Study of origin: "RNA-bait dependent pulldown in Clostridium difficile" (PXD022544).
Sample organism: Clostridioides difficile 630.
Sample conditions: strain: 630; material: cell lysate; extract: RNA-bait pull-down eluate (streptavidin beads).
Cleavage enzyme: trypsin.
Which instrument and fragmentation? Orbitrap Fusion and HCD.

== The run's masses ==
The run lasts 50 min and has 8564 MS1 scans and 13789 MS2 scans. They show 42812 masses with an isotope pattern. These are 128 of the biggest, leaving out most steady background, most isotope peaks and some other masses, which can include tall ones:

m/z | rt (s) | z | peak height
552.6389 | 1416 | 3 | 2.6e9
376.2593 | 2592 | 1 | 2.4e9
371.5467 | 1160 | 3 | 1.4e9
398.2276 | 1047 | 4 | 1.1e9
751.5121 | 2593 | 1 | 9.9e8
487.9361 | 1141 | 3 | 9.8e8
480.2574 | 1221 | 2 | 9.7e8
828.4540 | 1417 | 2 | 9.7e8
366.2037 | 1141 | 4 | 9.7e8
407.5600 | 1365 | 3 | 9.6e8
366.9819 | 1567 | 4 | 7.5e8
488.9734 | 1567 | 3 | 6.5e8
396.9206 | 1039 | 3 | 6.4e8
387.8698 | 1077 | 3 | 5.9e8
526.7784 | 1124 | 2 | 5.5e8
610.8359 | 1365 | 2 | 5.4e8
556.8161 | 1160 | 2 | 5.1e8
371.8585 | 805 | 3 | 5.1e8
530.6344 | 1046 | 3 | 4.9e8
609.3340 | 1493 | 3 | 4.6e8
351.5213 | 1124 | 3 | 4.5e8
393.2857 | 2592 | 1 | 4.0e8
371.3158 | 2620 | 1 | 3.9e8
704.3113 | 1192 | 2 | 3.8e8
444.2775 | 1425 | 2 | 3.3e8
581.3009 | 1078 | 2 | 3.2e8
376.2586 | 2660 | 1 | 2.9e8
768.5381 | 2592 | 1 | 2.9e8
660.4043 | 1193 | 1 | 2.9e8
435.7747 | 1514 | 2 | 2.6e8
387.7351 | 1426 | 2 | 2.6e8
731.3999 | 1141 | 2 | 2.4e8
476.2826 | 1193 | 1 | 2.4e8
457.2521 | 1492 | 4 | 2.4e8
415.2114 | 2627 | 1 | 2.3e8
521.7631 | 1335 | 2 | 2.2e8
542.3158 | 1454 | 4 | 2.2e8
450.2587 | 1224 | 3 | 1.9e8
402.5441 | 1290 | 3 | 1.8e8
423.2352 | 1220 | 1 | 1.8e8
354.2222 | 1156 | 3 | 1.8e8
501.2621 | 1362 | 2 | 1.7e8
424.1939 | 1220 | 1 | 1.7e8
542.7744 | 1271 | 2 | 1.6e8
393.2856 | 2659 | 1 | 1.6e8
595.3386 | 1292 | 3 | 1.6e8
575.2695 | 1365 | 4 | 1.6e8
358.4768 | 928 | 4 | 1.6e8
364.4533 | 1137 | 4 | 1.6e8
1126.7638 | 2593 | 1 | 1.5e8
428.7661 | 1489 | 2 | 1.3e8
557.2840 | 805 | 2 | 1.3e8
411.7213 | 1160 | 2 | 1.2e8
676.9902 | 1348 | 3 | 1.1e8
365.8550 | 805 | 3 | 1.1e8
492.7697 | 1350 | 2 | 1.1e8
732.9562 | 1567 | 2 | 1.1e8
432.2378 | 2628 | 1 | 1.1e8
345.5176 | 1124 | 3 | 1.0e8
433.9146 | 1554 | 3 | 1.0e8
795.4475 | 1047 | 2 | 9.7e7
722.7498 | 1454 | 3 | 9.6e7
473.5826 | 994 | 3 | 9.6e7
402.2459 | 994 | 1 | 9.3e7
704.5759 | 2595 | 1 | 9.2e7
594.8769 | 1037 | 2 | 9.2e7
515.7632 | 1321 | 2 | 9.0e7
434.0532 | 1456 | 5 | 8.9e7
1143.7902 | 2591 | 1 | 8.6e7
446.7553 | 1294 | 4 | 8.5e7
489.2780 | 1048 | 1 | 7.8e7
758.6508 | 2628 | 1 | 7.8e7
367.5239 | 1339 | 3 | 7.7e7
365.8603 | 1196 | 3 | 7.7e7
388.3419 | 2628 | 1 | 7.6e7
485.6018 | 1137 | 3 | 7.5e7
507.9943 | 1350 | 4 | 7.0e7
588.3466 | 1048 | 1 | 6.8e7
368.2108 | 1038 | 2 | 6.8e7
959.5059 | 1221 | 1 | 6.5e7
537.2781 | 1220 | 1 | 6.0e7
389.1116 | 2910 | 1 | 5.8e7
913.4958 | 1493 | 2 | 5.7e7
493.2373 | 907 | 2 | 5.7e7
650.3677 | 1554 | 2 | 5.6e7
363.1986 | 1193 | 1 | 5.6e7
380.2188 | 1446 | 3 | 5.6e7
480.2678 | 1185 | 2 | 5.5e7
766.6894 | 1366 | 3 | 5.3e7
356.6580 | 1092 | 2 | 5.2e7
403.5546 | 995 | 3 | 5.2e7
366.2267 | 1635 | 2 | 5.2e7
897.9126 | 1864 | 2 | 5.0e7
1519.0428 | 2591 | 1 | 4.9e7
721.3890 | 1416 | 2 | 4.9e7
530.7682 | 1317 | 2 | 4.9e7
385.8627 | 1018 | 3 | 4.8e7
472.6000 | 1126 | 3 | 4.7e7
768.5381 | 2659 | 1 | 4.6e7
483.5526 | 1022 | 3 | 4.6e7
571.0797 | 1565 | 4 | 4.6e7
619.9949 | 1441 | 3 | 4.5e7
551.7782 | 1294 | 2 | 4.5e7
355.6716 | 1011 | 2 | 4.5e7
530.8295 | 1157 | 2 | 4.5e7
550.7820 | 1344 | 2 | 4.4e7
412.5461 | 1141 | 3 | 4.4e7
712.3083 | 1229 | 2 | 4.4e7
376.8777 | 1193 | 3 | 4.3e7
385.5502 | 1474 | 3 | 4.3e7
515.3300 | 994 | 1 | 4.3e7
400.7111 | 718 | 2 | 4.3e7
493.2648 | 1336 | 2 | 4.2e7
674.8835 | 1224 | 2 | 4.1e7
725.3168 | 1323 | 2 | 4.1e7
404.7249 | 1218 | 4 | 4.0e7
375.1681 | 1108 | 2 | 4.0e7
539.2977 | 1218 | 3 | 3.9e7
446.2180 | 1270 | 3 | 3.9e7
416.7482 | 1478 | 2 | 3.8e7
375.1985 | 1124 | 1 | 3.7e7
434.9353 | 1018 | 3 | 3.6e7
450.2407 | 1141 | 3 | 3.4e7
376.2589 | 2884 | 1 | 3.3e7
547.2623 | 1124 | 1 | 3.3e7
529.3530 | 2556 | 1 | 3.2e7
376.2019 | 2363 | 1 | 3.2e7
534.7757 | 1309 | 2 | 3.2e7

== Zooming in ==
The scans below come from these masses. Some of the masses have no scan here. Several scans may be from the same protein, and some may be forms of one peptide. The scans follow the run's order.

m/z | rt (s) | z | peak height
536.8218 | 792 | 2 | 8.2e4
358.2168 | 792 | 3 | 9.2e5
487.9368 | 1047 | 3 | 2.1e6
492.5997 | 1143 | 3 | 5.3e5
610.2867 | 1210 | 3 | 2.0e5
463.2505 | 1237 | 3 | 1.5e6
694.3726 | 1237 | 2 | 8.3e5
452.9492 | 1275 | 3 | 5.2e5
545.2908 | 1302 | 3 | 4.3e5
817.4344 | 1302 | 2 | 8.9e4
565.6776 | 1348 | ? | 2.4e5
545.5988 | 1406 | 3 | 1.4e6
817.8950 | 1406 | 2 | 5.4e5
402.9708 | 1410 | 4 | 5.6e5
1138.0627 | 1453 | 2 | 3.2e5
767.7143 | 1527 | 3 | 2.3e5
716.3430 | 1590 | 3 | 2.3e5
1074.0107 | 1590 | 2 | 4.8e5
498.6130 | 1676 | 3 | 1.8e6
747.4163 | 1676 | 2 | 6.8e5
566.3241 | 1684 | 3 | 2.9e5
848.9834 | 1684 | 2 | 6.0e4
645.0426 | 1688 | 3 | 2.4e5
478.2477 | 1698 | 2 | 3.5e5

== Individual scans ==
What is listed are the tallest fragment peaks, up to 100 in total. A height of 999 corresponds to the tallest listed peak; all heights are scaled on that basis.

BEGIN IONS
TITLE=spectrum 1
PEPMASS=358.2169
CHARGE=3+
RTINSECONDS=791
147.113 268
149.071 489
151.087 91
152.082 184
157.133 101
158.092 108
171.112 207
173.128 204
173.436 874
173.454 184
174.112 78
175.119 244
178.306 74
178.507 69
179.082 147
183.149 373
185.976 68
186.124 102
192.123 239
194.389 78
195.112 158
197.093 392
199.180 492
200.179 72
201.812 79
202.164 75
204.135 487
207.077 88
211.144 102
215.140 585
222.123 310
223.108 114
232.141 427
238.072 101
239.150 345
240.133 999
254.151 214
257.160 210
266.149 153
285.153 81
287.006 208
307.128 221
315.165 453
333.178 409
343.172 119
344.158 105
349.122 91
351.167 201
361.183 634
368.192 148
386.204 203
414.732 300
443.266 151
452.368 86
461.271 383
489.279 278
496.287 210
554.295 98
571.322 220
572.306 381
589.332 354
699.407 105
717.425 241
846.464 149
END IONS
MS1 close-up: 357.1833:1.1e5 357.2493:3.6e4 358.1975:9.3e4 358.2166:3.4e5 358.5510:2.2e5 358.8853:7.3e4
Explained peaks:
mz,ion
147.113,y(1) +K
204.135,y(2) +G
333.178,y(3) +E
461.271,y(4) +K
589.332,y(5) +Q
717.425,y(6) +K
846.464,y(7) +E
186.124,y(2)-18
315.165,y(3)-18
443.266,y(4)-18
571.322,y(5)-18
572.306,y(5)-17
699.407,y(6)-18
414.732,y(7)-18(2+)
199.180,a(2)
368.192,EKQ-18 internal
386.204,EKQ internal
Best match: LLEKQKEGK (99%)

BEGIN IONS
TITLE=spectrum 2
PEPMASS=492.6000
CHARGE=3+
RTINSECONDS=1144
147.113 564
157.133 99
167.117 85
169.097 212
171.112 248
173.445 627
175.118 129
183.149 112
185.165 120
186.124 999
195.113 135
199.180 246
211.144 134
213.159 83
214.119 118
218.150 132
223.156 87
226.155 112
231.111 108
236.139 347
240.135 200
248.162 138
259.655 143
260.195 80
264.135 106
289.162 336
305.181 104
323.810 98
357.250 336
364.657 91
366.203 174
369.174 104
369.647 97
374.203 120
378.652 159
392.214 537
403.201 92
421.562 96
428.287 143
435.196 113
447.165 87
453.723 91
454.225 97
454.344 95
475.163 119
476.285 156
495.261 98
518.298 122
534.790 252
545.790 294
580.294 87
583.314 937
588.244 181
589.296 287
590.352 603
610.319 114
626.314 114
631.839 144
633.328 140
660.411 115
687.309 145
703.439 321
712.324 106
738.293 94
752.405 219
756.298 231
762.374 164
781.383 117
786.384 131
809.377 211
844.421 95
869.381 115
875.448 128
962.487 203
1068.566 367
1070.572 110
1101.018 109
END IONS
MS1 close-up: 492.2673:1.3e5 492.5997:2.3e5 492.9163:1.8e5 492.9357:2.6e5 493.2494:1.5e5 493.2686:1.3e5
Explained peaks:
mz,ion
147.113,y(1) +K
260.195,y(2) +L
357.250,y(3) +P
428.287,y(4) +A
1068.566,y(10)
534.790,y(10)(2+)
583.314,y(11)(2+) +P
631.839,y(12)(2+) +P
421.562,y(12)(3+)
214.119,b(2) +NV
186.124,a(2)
Best match: NVPPPKGDNEAPLK (99%)

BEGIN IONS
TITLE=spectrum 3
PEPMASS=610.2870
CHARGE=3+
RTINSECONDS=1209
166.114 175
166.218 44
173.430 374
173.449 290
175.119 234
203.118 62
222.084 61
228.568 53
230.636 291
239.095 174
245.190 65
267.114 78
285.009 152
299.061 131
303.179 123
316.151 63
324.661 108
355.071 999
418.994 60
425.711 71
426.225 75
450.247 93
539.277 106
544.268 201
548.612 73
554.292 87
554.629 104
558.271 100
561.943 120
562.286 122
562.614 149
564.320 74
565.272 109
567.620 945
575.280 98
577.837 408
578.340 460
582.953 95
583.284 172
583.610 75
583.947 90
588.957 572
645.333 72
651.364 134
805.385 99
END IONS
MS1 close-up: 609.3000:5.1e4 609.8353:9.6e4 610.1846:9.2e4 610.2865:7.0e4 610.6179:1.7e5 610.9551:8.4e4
Explained peaks:
mz,ion
175.119,y(1) +R
166.114,y(2)(2+) +R
230.636,y(3)(2+) +E
575.280,y(4) +D
426.225,y(6)(2+) +YI
558.271,y(4)-17
588.957,parent-64(3+)
Best match: RGNM[Oxidation]LNM[Oxidation]EYIDERR (90%)

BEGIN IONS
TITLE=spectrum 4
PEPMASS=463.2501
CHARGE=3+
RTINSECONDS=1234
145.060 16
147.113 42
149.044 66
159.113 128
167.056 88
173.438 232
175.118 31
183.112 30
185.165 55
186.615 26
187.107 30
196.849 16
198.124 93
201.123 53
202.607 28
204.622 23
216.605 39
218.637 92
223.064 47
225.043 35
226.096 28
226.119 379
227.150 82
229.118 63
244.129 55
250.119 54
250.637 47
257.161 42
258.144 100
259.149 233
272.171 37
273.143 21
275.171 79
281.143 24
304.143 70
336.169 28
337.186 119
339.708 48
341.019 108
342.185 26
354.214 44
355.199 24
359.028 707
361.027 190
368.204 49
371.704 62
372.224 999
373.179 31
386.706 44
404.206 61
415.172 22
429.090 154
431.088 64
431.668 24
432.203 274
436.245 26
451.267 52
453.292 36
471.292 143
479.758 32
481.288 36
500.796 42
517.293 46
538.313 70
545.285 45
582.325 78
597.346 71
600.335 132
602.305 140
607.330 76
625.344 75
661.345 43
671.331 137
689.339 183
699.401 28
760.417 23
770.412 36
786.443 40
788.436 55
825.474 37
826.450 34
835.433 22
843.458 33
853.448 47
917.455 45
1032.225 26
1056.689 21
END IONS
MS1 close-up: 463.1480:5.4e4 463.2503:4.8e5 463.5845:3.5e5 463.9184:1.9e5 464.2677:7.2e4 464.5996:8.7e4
Explained peaks:
mz,ion
147.113,y(1) +K
275.171,y(2) +Q
372.224,y(3) +P
186.615,y(3)(2+)
471.292,y(4) +V
600.335,y(5) +E
699.401,y(6) +V
843.458,y(8) +GS
304.143,b(2) +M[Oxidation]R
432.203,b(3) +Q
216.605,b(3)(2+)
545.285,b(4) +I
273.143,b(4)(2+)
602.305,b(5) +G
689.339,b(6) +S
917.455,b(8) +VE
257.161,y(2)-18
258.144,y(2)-17
354.214,y(3)-18
355.199,y(3)-17
582.325,y(5)-18
368.204,b(3)-64
415.172,b(3)-17
481.288,b(4)-64
538.313,b(5)-64
625.344,b(6)-64
671.331,b(6)-18
336.169,b(6)-18(2+)
853.448,b(8)-64
404.206,a(3)
517.293,a(4)
661.345,a(6)
226.119,GSV-18 internal
244.129,GSV internal
Best match: M[Oxidation]RQIGSVEVPQK (99%)

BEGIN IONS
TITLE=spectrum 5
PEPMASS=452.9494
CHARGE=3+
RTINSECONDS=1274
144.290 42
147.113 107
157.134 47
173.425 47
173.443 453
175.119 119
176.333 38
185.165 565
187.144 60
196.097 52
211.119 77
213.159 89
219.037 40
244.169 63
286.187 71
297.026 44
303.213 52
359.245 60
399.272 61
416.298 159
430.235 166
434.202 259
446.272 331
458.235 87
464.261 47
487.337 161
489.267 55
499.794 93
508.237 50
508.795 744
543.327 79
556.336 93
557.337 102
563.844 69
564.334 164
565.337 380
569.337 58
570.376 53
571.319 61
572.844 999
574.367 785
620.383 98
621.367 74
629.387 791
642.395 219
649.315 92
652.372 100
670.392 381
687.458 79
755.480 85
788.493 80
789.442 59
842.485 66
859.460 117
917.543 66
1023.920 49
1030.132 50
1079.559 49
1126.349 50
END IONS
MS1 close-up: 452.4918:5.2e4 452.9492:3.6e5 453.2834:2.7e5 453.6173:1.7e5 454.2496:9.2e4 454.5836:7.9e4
Explained peaks:
mz,ion
147.113,y(1) +K
303.213,y(2) +R
416.298,y(3) +L
487.337,y(4) +A
244.169,y(4)(2+)
574.367,y(5) +S
687.458,y(6) +I
788.493,y(7) +T
917.543,y(8) +E
572.844,y(10)(2+) +AR
629.387,y(11)(2+) +I
213.159,b(2) +VI
569.337,b(5) +ARE
670.392,b(6) +T
286.187,y(2)-17
399.272,y(3)-17
557.337,y(5)-17
563.844,y(10)-18(2+)
564.334,y(10)-17(2+)
620.383,y(11)-18(2+)
652.372,b(6)-18
185.165,a(2)
642.395,a(6)
458.235,ARET internal
Best match: VIARETISALRK (99%)

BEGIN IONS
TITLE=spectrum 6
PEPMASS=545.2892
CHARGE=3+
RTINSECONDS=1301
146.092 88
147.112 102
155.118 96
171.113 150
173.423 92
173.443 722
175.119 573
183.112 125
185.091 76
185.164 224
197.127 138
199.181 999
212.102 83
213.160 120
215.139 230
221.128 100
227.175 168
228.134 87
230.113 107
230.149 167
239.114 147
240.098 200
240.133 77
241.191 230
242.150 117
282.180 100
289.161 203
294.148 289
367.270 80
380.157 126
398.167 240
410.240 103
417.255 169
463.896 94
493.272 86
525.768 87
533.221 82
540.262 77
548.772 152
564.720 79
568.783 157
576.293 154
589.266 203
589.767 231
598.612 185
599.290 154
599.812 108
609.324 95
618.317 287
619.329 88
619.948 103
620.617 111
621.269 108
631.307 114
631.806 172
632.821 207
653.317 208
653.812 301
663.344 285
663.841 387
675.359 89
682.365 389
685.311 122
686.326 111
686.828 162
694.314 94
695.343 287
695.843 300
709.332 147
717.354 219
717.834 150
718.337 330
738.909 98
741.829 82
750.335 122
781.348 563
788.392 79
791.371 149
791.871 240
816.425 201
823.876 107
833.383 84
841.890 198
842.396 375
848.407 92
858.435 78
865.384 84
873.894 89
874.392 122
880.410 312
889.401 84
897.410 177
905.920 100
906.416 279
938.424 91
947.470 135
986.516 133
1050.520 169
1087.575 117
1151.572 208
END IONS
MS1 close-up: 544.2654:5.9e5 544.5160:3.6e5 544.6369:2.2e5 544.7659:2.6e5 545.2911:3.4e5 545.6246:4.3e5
Explained peaks:
mz,ion
147.112,y(1) +K
294.148,y(2) +M[Oxidation]
694.314,y(5) +ERD
781.348,y(6) +S
880.410,y(7) +V
1050.520,y(9) +GL
525.768,y(9)(2+)
1151.572,y(10) +T
576.293,y(10)(2+)
227.175,b(2) +LI
230.149,y(2)-64
717.354,y(6)-64
1087.575,y(10)-64
631.307,y(11)-18(2+)
631.806,y(11)-17(2+)
695.343,y(12)-18(2+)
695.843,y(12)-17(2+)
199.181,a(2)
Best match: LIQQTGLVSERDM[Oxidation]K (99%)

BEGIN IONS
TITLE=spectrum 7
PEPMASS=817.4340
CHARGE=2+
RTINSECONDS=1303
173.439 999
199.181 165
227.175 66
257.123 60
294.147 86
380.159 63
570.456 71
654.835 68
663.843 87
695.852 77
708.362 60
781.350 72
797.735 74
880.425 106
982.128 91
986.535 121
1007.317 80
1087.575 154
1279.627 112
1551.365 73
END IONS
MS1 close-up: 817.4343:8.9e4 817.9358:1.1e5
The same neutral mass as scan 6, at another charge and at about the same time. Recurring here: scan 6's b(2), y(2), y(6) and y(7).
Explained peaks:
mz,ion
294.147,y(2) +M[Oxidation]K
781.350,y(6)
880.425,y(7) +V
1279.627,y(11)
227.175,b(2) +LI
1087.575,y(10)-64
199.181,a(2)
Best match: LIQQTGLVSERDM[Oxidation]K (90%)

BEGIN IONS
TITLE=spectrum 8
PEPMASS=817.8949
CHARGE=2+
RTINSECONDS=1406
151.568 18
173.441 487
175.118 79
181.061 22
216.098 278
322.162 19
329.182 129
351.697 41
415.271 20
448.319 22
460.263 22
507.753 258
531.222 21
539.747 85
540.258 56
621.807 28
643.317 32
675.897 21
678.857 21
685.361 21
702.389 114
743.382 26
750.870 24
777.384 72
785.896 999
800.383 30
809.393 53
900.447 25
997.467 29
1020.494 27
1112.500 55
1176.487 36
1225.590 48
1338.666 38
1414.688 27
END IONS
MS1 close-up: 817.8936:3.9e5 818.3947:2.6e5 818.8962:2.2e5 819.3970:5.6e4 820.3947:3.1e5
Explained peaks:
mz,ion
175.118,y(1) +R
460.263,y(3) +RE
702.389,y(5) +LE
539.747,y(8)(2+) +NM[Oxidation]D
216.098,b(2) +SQ
329.182,b(3) +L
685.361,y(5)-17
800.383,y(6)-17
900.447,y(7)-64
507.753,y(8)-64(2+)
1176.487,y(9)-17
540.258,b(5)-17
785.896,parent-64(2+)
Best match: SQLLDNM[Oxidation]DLERER (99%)

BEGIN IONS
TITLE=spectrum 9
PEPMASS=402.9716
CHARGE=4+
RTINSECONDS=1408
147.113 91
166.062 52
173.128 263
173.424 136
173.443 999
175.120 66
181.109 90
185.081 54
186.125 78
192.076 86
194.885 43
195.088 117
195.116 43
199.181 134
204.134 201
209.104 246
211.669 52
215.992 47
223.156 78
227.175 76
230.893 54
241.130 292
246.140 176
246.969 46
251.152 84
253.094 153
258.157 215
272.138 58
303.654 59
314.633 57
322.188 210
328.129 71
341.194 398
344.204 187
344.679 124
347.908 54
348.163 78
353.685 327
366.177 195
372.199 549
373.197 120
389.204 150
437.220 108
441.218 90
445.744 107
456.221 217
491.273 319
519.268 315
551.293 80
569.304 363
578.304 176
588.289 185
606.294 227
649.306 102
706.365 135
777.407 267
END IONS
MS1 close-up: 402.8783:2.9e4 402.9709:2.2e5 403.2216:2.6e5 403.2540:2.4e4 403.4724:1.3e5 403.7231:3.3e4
Explained peaks:
mz,ion
147.113,y(1) +K
204.134,y(2) +G
341.194,y(3) +H
456.221,y(4) +D
569.304,y(5) +I
706.365,y(6) +H
353.685,y(6)(2+)
777.407,y(7) +A
389.204,y(7)(2+)
445.744,y(8)(2+) +I
258.157,b(2) +TR
372.199,b(3) +N
519.268,b(4) +F
606.294,b(5) +S
303.654,b(5)(2+)
186.125,y(2)-18
551.293,y(5)-18
344.679,y(6)-18(2+)
241.130,b(2)-17
588.289,b(5)-18
344.204,a(3)
491.273,a(4)
578.304,a(5)
181.109,AH-28 internal
195.088,HG internal
199.181,II-28 internal
209.104,AH internal
223.156,HI-28 internal
227.175,II internal
251.152,HI internal
253.094,DH internal
322.188,IAH internal
366.177,HID internal
Best match: TRNFSIIAHIDHGK (99%)

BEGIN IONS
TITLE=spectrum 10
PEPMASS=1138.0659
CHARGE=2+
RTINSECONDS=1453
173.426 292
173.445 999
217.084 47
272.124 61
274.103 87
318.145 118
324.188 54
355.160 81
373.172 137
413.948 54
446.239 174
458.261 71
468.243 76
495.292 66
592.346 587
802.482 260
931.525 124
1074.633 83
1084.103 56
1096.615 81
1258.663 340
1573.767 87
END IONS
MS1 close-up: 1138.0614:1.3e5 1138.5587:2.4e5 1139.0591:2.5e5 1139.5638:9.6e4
Explained peaks:
mz,ion
495.292,y(4)
592.346,y(5) +P
802.482,y(7) +PL
931.525,y(8) +E
1258.663,y(11) +PTE
272.124,b(3) +VGD
373.172,b(4) +T
355.160,b(4)-18
468.243,b(5)-18
217.084,DT internal
274.103,GDT internal
318.145,PGY internal
446.239,PGYK internal
Best match: VGDTITDSNNPTEEPLPGYKK (90%)

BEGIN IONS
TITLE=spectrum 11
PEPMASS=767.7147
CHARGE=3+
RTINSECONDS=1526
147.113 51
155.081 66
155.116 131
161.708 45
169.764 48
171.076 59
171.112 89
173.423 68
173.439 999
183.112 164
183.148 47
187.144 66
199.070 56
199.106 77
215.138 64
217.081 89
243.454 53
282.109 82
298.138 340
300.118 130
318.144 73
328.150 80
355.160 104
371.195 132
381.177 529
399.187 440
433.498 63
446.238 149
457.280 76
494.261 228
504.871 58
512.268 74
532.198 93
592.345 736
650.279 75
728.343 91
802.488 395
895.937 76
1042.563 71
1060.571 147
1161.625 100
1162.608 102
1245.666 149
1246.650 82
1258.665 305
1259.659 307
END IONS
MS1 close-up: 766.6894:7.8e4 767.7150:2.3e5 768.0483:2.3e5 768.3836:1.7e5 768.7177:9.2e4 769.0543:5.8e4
Compared with scan 10, this peptide measures about 26.01 Da heavier. The peaks in common include scan 10's y(5), y(7) and y(11). Shifted by that mass: scan 10's b(3) to 298.138, b(4) to 399.187.
Explained peaks:
mz,ion
147.113,y(1) +K
592.345,y(5)
802.488,y(7) +PL
1060.571,y(9) +EE
1161.625,y(10) +T
1258.665,y(11) +P
183.112,b(2) +[Delta:H(2)C(2)]-VG
298.138,b(3) +D
399.187,b(4) +T
512.268,b(5) +I
728.343,b(7) +TD
1042.563,y(9)-18
381.177,b(4)-18
494.261,b(5)-18
155.116,a(2)
371.195,a(4)
155.081,PG internal
171.112,PT-28 internal
187.144,TI-28 internal
199.070,DT-18 internal
199.106,PT internal
215.138,TI internal
217.081,DT internal
318.144,PGY internal
328.150,PTE internal
446.238,PGYK internal
1259.659,y(11) iso1
Best match: [Delta:H(2)C(2)]-VGDTITDSNNPTEEPLPGYKK (90%)

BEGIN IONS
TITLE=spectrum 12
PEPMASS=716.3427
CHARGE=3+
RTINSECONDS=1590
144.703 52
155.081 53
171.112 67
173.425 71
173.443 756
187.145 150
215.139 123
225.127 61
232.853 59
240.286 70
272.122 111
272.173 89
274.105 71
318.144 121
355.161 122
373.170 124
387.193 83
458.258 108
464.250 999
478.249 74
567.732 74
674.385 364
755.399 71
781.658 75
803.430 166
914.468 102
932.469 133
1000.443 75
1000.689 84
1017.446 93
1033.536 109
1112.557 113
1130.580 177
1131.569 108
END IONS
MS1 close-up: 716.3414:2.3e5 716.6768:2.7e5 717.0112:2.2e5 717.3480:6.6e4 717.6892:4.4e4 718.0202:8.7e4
Relative to scan 10, this peptide measures about 128.11 Da lighter. Shared peaks include scan 10's b(3) and b(4). Shifted by that mass: scan 10's y(7) to 674.385 (y(6) here), y(8) to 803.430 (y(7) here).
Explained peaks:
mz,ion
464.250,y(4)
674.385,y(6) +PL
803.430,y(7) +E
932.469,y(8) +E
1130.580,y(10) +PT
272.122,b(3) +VGD
373.170,b(4) +T
1017.446,b(10)
914.468,y(8)-18
1112.557,y(10)-18
355.161,b(4)-18
155.081,PG internal
187.145,TI-28 internal
215.139,TI internal
274.105,GDT internal
318.144,PGY internal
Best match: VGDTITDSNNPTEEPLPGYK (90%)

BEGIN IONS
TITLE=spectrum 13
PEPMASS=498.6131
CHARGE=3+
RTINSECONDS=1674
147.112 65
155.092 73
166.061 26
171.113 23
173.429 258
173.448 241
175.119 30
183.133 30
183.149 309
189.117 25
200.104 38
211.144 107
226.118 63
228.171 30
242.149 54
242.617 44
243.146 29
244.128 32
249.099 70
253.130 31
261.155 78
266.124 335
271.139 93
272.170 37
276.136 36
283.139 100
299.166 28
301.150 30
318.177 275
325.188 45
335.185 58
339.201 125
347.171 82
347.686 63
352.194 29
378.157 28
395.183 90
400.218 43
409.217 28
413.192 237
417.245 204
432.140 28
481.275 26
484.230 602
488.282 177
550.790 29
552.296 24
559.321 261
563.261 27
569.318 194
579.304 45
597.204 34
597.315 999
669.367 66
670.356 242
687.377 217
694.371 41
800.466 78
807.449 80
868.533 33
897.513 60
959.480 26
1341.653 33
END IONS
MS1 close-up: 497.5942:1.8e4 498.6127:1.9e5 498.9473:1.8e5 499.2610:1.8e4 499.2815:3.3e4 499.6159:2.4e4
Explained peaks:
mz,ion
147.112,y(1) +K
261.155,y(2) +N
318.177,y(3) +G
417.245,y(4) +V
488.282,y(5) +A
559.321,y(6) +A
687.377,y(7) +Q
800.466,y(8) +I
897.513,y(9) +P
266.124,b(2) +HQ
413.192,b(3) +F
484.230,b(4) +A
242.617,b(4)(2+)
597.315,b(5) +I
694.371,b(6) +P
347.686,b(6)(2+)
807.449,b(7) +I
243.146,y(2)-18
244.128,y(2)-17
301.150,y(3)-17
400.218,y(4)-17
670.356,y(7)-17
249.099,b(2)-17
395.183,b(3)-18
579.304,b(5)-18
569.318,a(5)
171.113,AV internal
183.149,IP-28 internal
200.104,QA internal
211.144,IP internal
242.149,IQ internal
271.139,QAA internal
276.136,QF internal
339.201,PIQ internal
347.171,QFA internal
481.275,PIQAA internal
Best match: HQFAIPIQAAVGNK (99%)

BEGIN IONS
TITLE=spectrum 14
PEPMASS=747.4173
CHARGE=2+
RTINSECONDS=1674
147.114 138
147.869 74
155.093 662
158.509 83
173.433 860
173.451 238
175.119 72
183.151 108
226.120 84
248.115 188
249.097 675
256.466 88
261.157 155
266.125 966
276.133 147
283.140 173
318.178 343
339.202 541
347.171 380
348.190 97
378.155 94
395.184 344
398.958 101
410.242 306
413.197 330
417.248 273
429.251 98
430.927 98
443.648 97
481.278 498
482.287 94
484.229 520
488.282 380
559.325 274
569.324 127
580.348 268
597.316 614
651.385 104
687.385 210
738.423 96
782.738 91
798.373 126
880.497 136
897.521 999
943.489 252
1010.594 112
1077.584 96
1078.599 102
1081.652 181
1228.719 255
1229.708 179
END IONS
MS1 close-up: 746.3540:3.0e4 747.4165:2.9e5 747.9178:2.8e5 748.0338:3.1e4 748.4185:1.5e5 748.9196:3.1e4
The same neutral mass as scan 13, in a different charge state and at about the same time. Recurring here: scan 13's y(1), y(2), y(3), y(4), y(5), y(6), y(7) and y(9).
Explained peaks:
mz,ion
147.114,y(1) +K
261.157,y(2) +N
318.178,y(3) +G
417.248,y(4) +V
488.282,y(5) +A
559.325,y(6) +A
687.385,y(7) +Q
897.521,y(9) +PI
1010.594,y(10) +I
1081.652,y(11) +A
1228.719,y(12) +F
266.125,b(2) +HQ
413.197,b(3) +F
484.229,b(4) +A
597.316,b(5) +I
1077.584,b(10)
880.497,y(9)-17
248.115,b(2)-18
249.097,b(2)-17
395.184,b(3)-18
569.324,a(5)
738.423,parent-18(2+)
339.202,PIQ internal
347.171,QFA internal
410.242,PIQA internal
429.251,FAIP internal
481.278,PIQAA internal
580.348,PIQAAV internal
Best match: HQFAIPIQAAVGNK (99%)

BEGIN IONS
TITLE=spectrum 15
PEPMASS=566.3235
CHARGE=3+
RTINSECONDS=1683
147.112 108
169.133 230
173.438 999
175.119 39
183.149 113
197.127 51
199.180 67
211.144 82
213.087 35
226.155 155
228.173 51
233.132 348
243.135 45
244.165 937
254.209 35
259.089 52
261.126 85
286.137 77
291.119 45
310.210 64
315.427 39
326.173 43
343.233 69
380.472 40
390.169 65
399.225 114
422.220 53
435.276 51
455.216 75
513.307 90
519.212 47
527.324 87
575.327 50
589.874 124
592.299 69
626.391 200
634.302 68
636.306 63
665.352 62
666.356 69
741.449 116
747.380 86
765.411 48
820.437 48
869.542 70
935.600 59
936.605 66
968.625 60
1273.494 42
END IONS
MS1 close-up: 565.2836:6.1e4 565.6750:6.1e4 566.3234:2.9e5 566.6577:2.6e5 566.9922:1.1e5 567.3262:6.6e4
Explained peaks:
mz,ion
147.112,y(1) +K
244.165,y(2) +P
343.233,y(3) +V
741.449,y(7)
869.542,y(8) +K
435.276,y(8)(2+)
589.874,y(11)(2+) +PIV
261.126,b(2) +M[Oxidation]I
390.169,b(3) +E
519.212,b(4) +E
226.155,y(2)-18
197.127,b(2)-64
326.173,b(3)-64
455.216,b(4)-64
665.352,b(6)-64
233.132,a(2)
286.137,GDI internal
310.210,PIV internal
399.225,GDII internal
Best match: M[Oxidation]IEEPIVKGDIIVPK (99%)

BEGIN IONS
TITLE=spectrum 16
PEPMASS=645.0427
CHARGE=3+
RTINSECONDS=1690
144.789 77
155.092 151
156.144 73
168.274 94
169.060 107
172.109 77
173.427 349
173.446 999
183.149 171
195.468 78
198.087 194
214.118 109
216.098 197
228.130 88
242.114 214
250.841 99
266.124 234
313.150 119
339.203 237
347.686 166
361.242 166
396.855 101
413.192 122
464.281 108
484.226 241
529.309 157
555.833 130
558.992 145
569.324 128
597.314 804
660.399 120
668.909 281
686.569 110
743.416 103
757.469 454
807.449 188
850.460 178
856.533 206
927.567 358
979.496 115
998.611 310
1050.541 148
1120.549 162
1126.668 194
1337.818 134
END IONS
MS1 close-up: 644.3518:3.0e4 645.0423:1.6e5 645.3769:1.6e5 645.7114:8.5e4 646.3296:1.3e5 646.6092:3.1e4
Compared with scan 14, the neutral mass is about 439.29 Da heavier. The peaks in common include scan 14's b(2), b(3), b(4) and b(5). Moved by the same mass: scan 14's y(3) to 757.469 (y(7) here), y(4) to 856.533 (y(8) here), y(5) to 927.567 (y(9) here), y(6) to 998.611 (y(10) here), y(7) to 1126.668 (y(11) here).
Explained peaks:
mz,ion
757.469,y(7)
856.533,y(8) +V
927.567,y(9) +A
998.611,y(10) +A
1126.668,y(11) +Q
668.909,y(13)(2+) +PI
266.124,b(2) +HQ
413.192,b(3) +F
484.226,b(4) +A
597.314,b(5) +I
347.686,b(6)(2+) +P
807.449,b(7) +I
660.399,y(13)-17(2+)
339.203,PIQ internal
Best match: HQFAIPIQAAVGNKVIAR (99%)

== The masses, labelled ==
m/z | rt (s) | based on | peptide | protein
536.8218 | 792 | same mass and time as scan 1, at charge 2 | LLEKQKEGK | lepA
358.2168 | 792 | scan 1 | LLEKQKEGK | lepA
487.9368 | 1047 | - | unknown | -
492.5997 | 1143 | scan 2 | NVPPPKGDNEAPLK | lepA
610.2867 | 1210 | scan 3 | RGNM[Oxidation]LNM[Oxidation]EYIDERR | lepA
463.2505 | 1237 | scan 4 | M[Oxidation]RQIGSVEVPQK | lepA
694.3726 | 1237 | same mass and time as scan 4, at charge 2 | M[Oxidation]RQIGSVEVPQK | lepA
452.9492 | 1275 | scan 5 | VIARETISALRK | lepA
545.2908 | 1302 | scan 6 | LIQQTGLVSERDM[Oxidation]K | lepA
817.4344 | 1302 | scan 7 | LIQQTGLVSERDM[Oxidation]K | lepA
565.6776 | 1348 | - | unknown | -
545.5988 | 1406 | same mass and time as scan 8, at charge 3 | SQLLDNM[Oxidation]DLERER | lepA
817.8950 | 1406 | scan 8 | SQLLDNM[Oxidation]DLERER | lepA
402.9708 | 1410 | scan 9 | TRNFSIIAHIDHGK | lepA
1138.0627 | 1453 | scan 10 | VGDTITDSNNPTEEPLPGYKK | lepA
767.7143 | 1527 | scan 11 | [Delta:H(2)C(2)]-VGDTITDSNNPTEEPLPGYKK | lepA
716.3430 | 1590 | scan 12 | VGDTITDSNNPTEEPLPGYK | lepA
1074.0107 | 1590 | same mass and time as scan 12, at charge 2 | VGDTITDSNNPTEEPLPGYK | lepA
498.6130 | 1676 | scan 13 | HQFAIPIQAAVGNK | lepA
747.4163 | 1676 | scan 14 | HQFAIPIQAAVGNK | lepA
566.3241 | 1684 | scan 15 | M[Oxidation]IEEPIVKGDIIVPK | lepA
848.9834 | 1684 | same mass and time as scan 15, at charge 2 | M[Oxidation]IEEPIVKGDIIVPK | lepA
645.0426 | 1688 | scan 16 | HQFAIPIQAAVGNKVIAR | lepA
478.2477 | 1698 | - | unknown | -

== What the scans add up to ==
- Scans 1, 2, 3, 4, 5, 6, 7, 8, 9, 10, 11, 12, 13, 14, 15 and 16: 13 peptides of Elongation factor 4 (lepA, Q182F4). These scans cover residues 8-21, 28-54, 183-196, 274-294, 402-416, 430-443, 527-552, 569-577 and 580-591 of its 601 residues.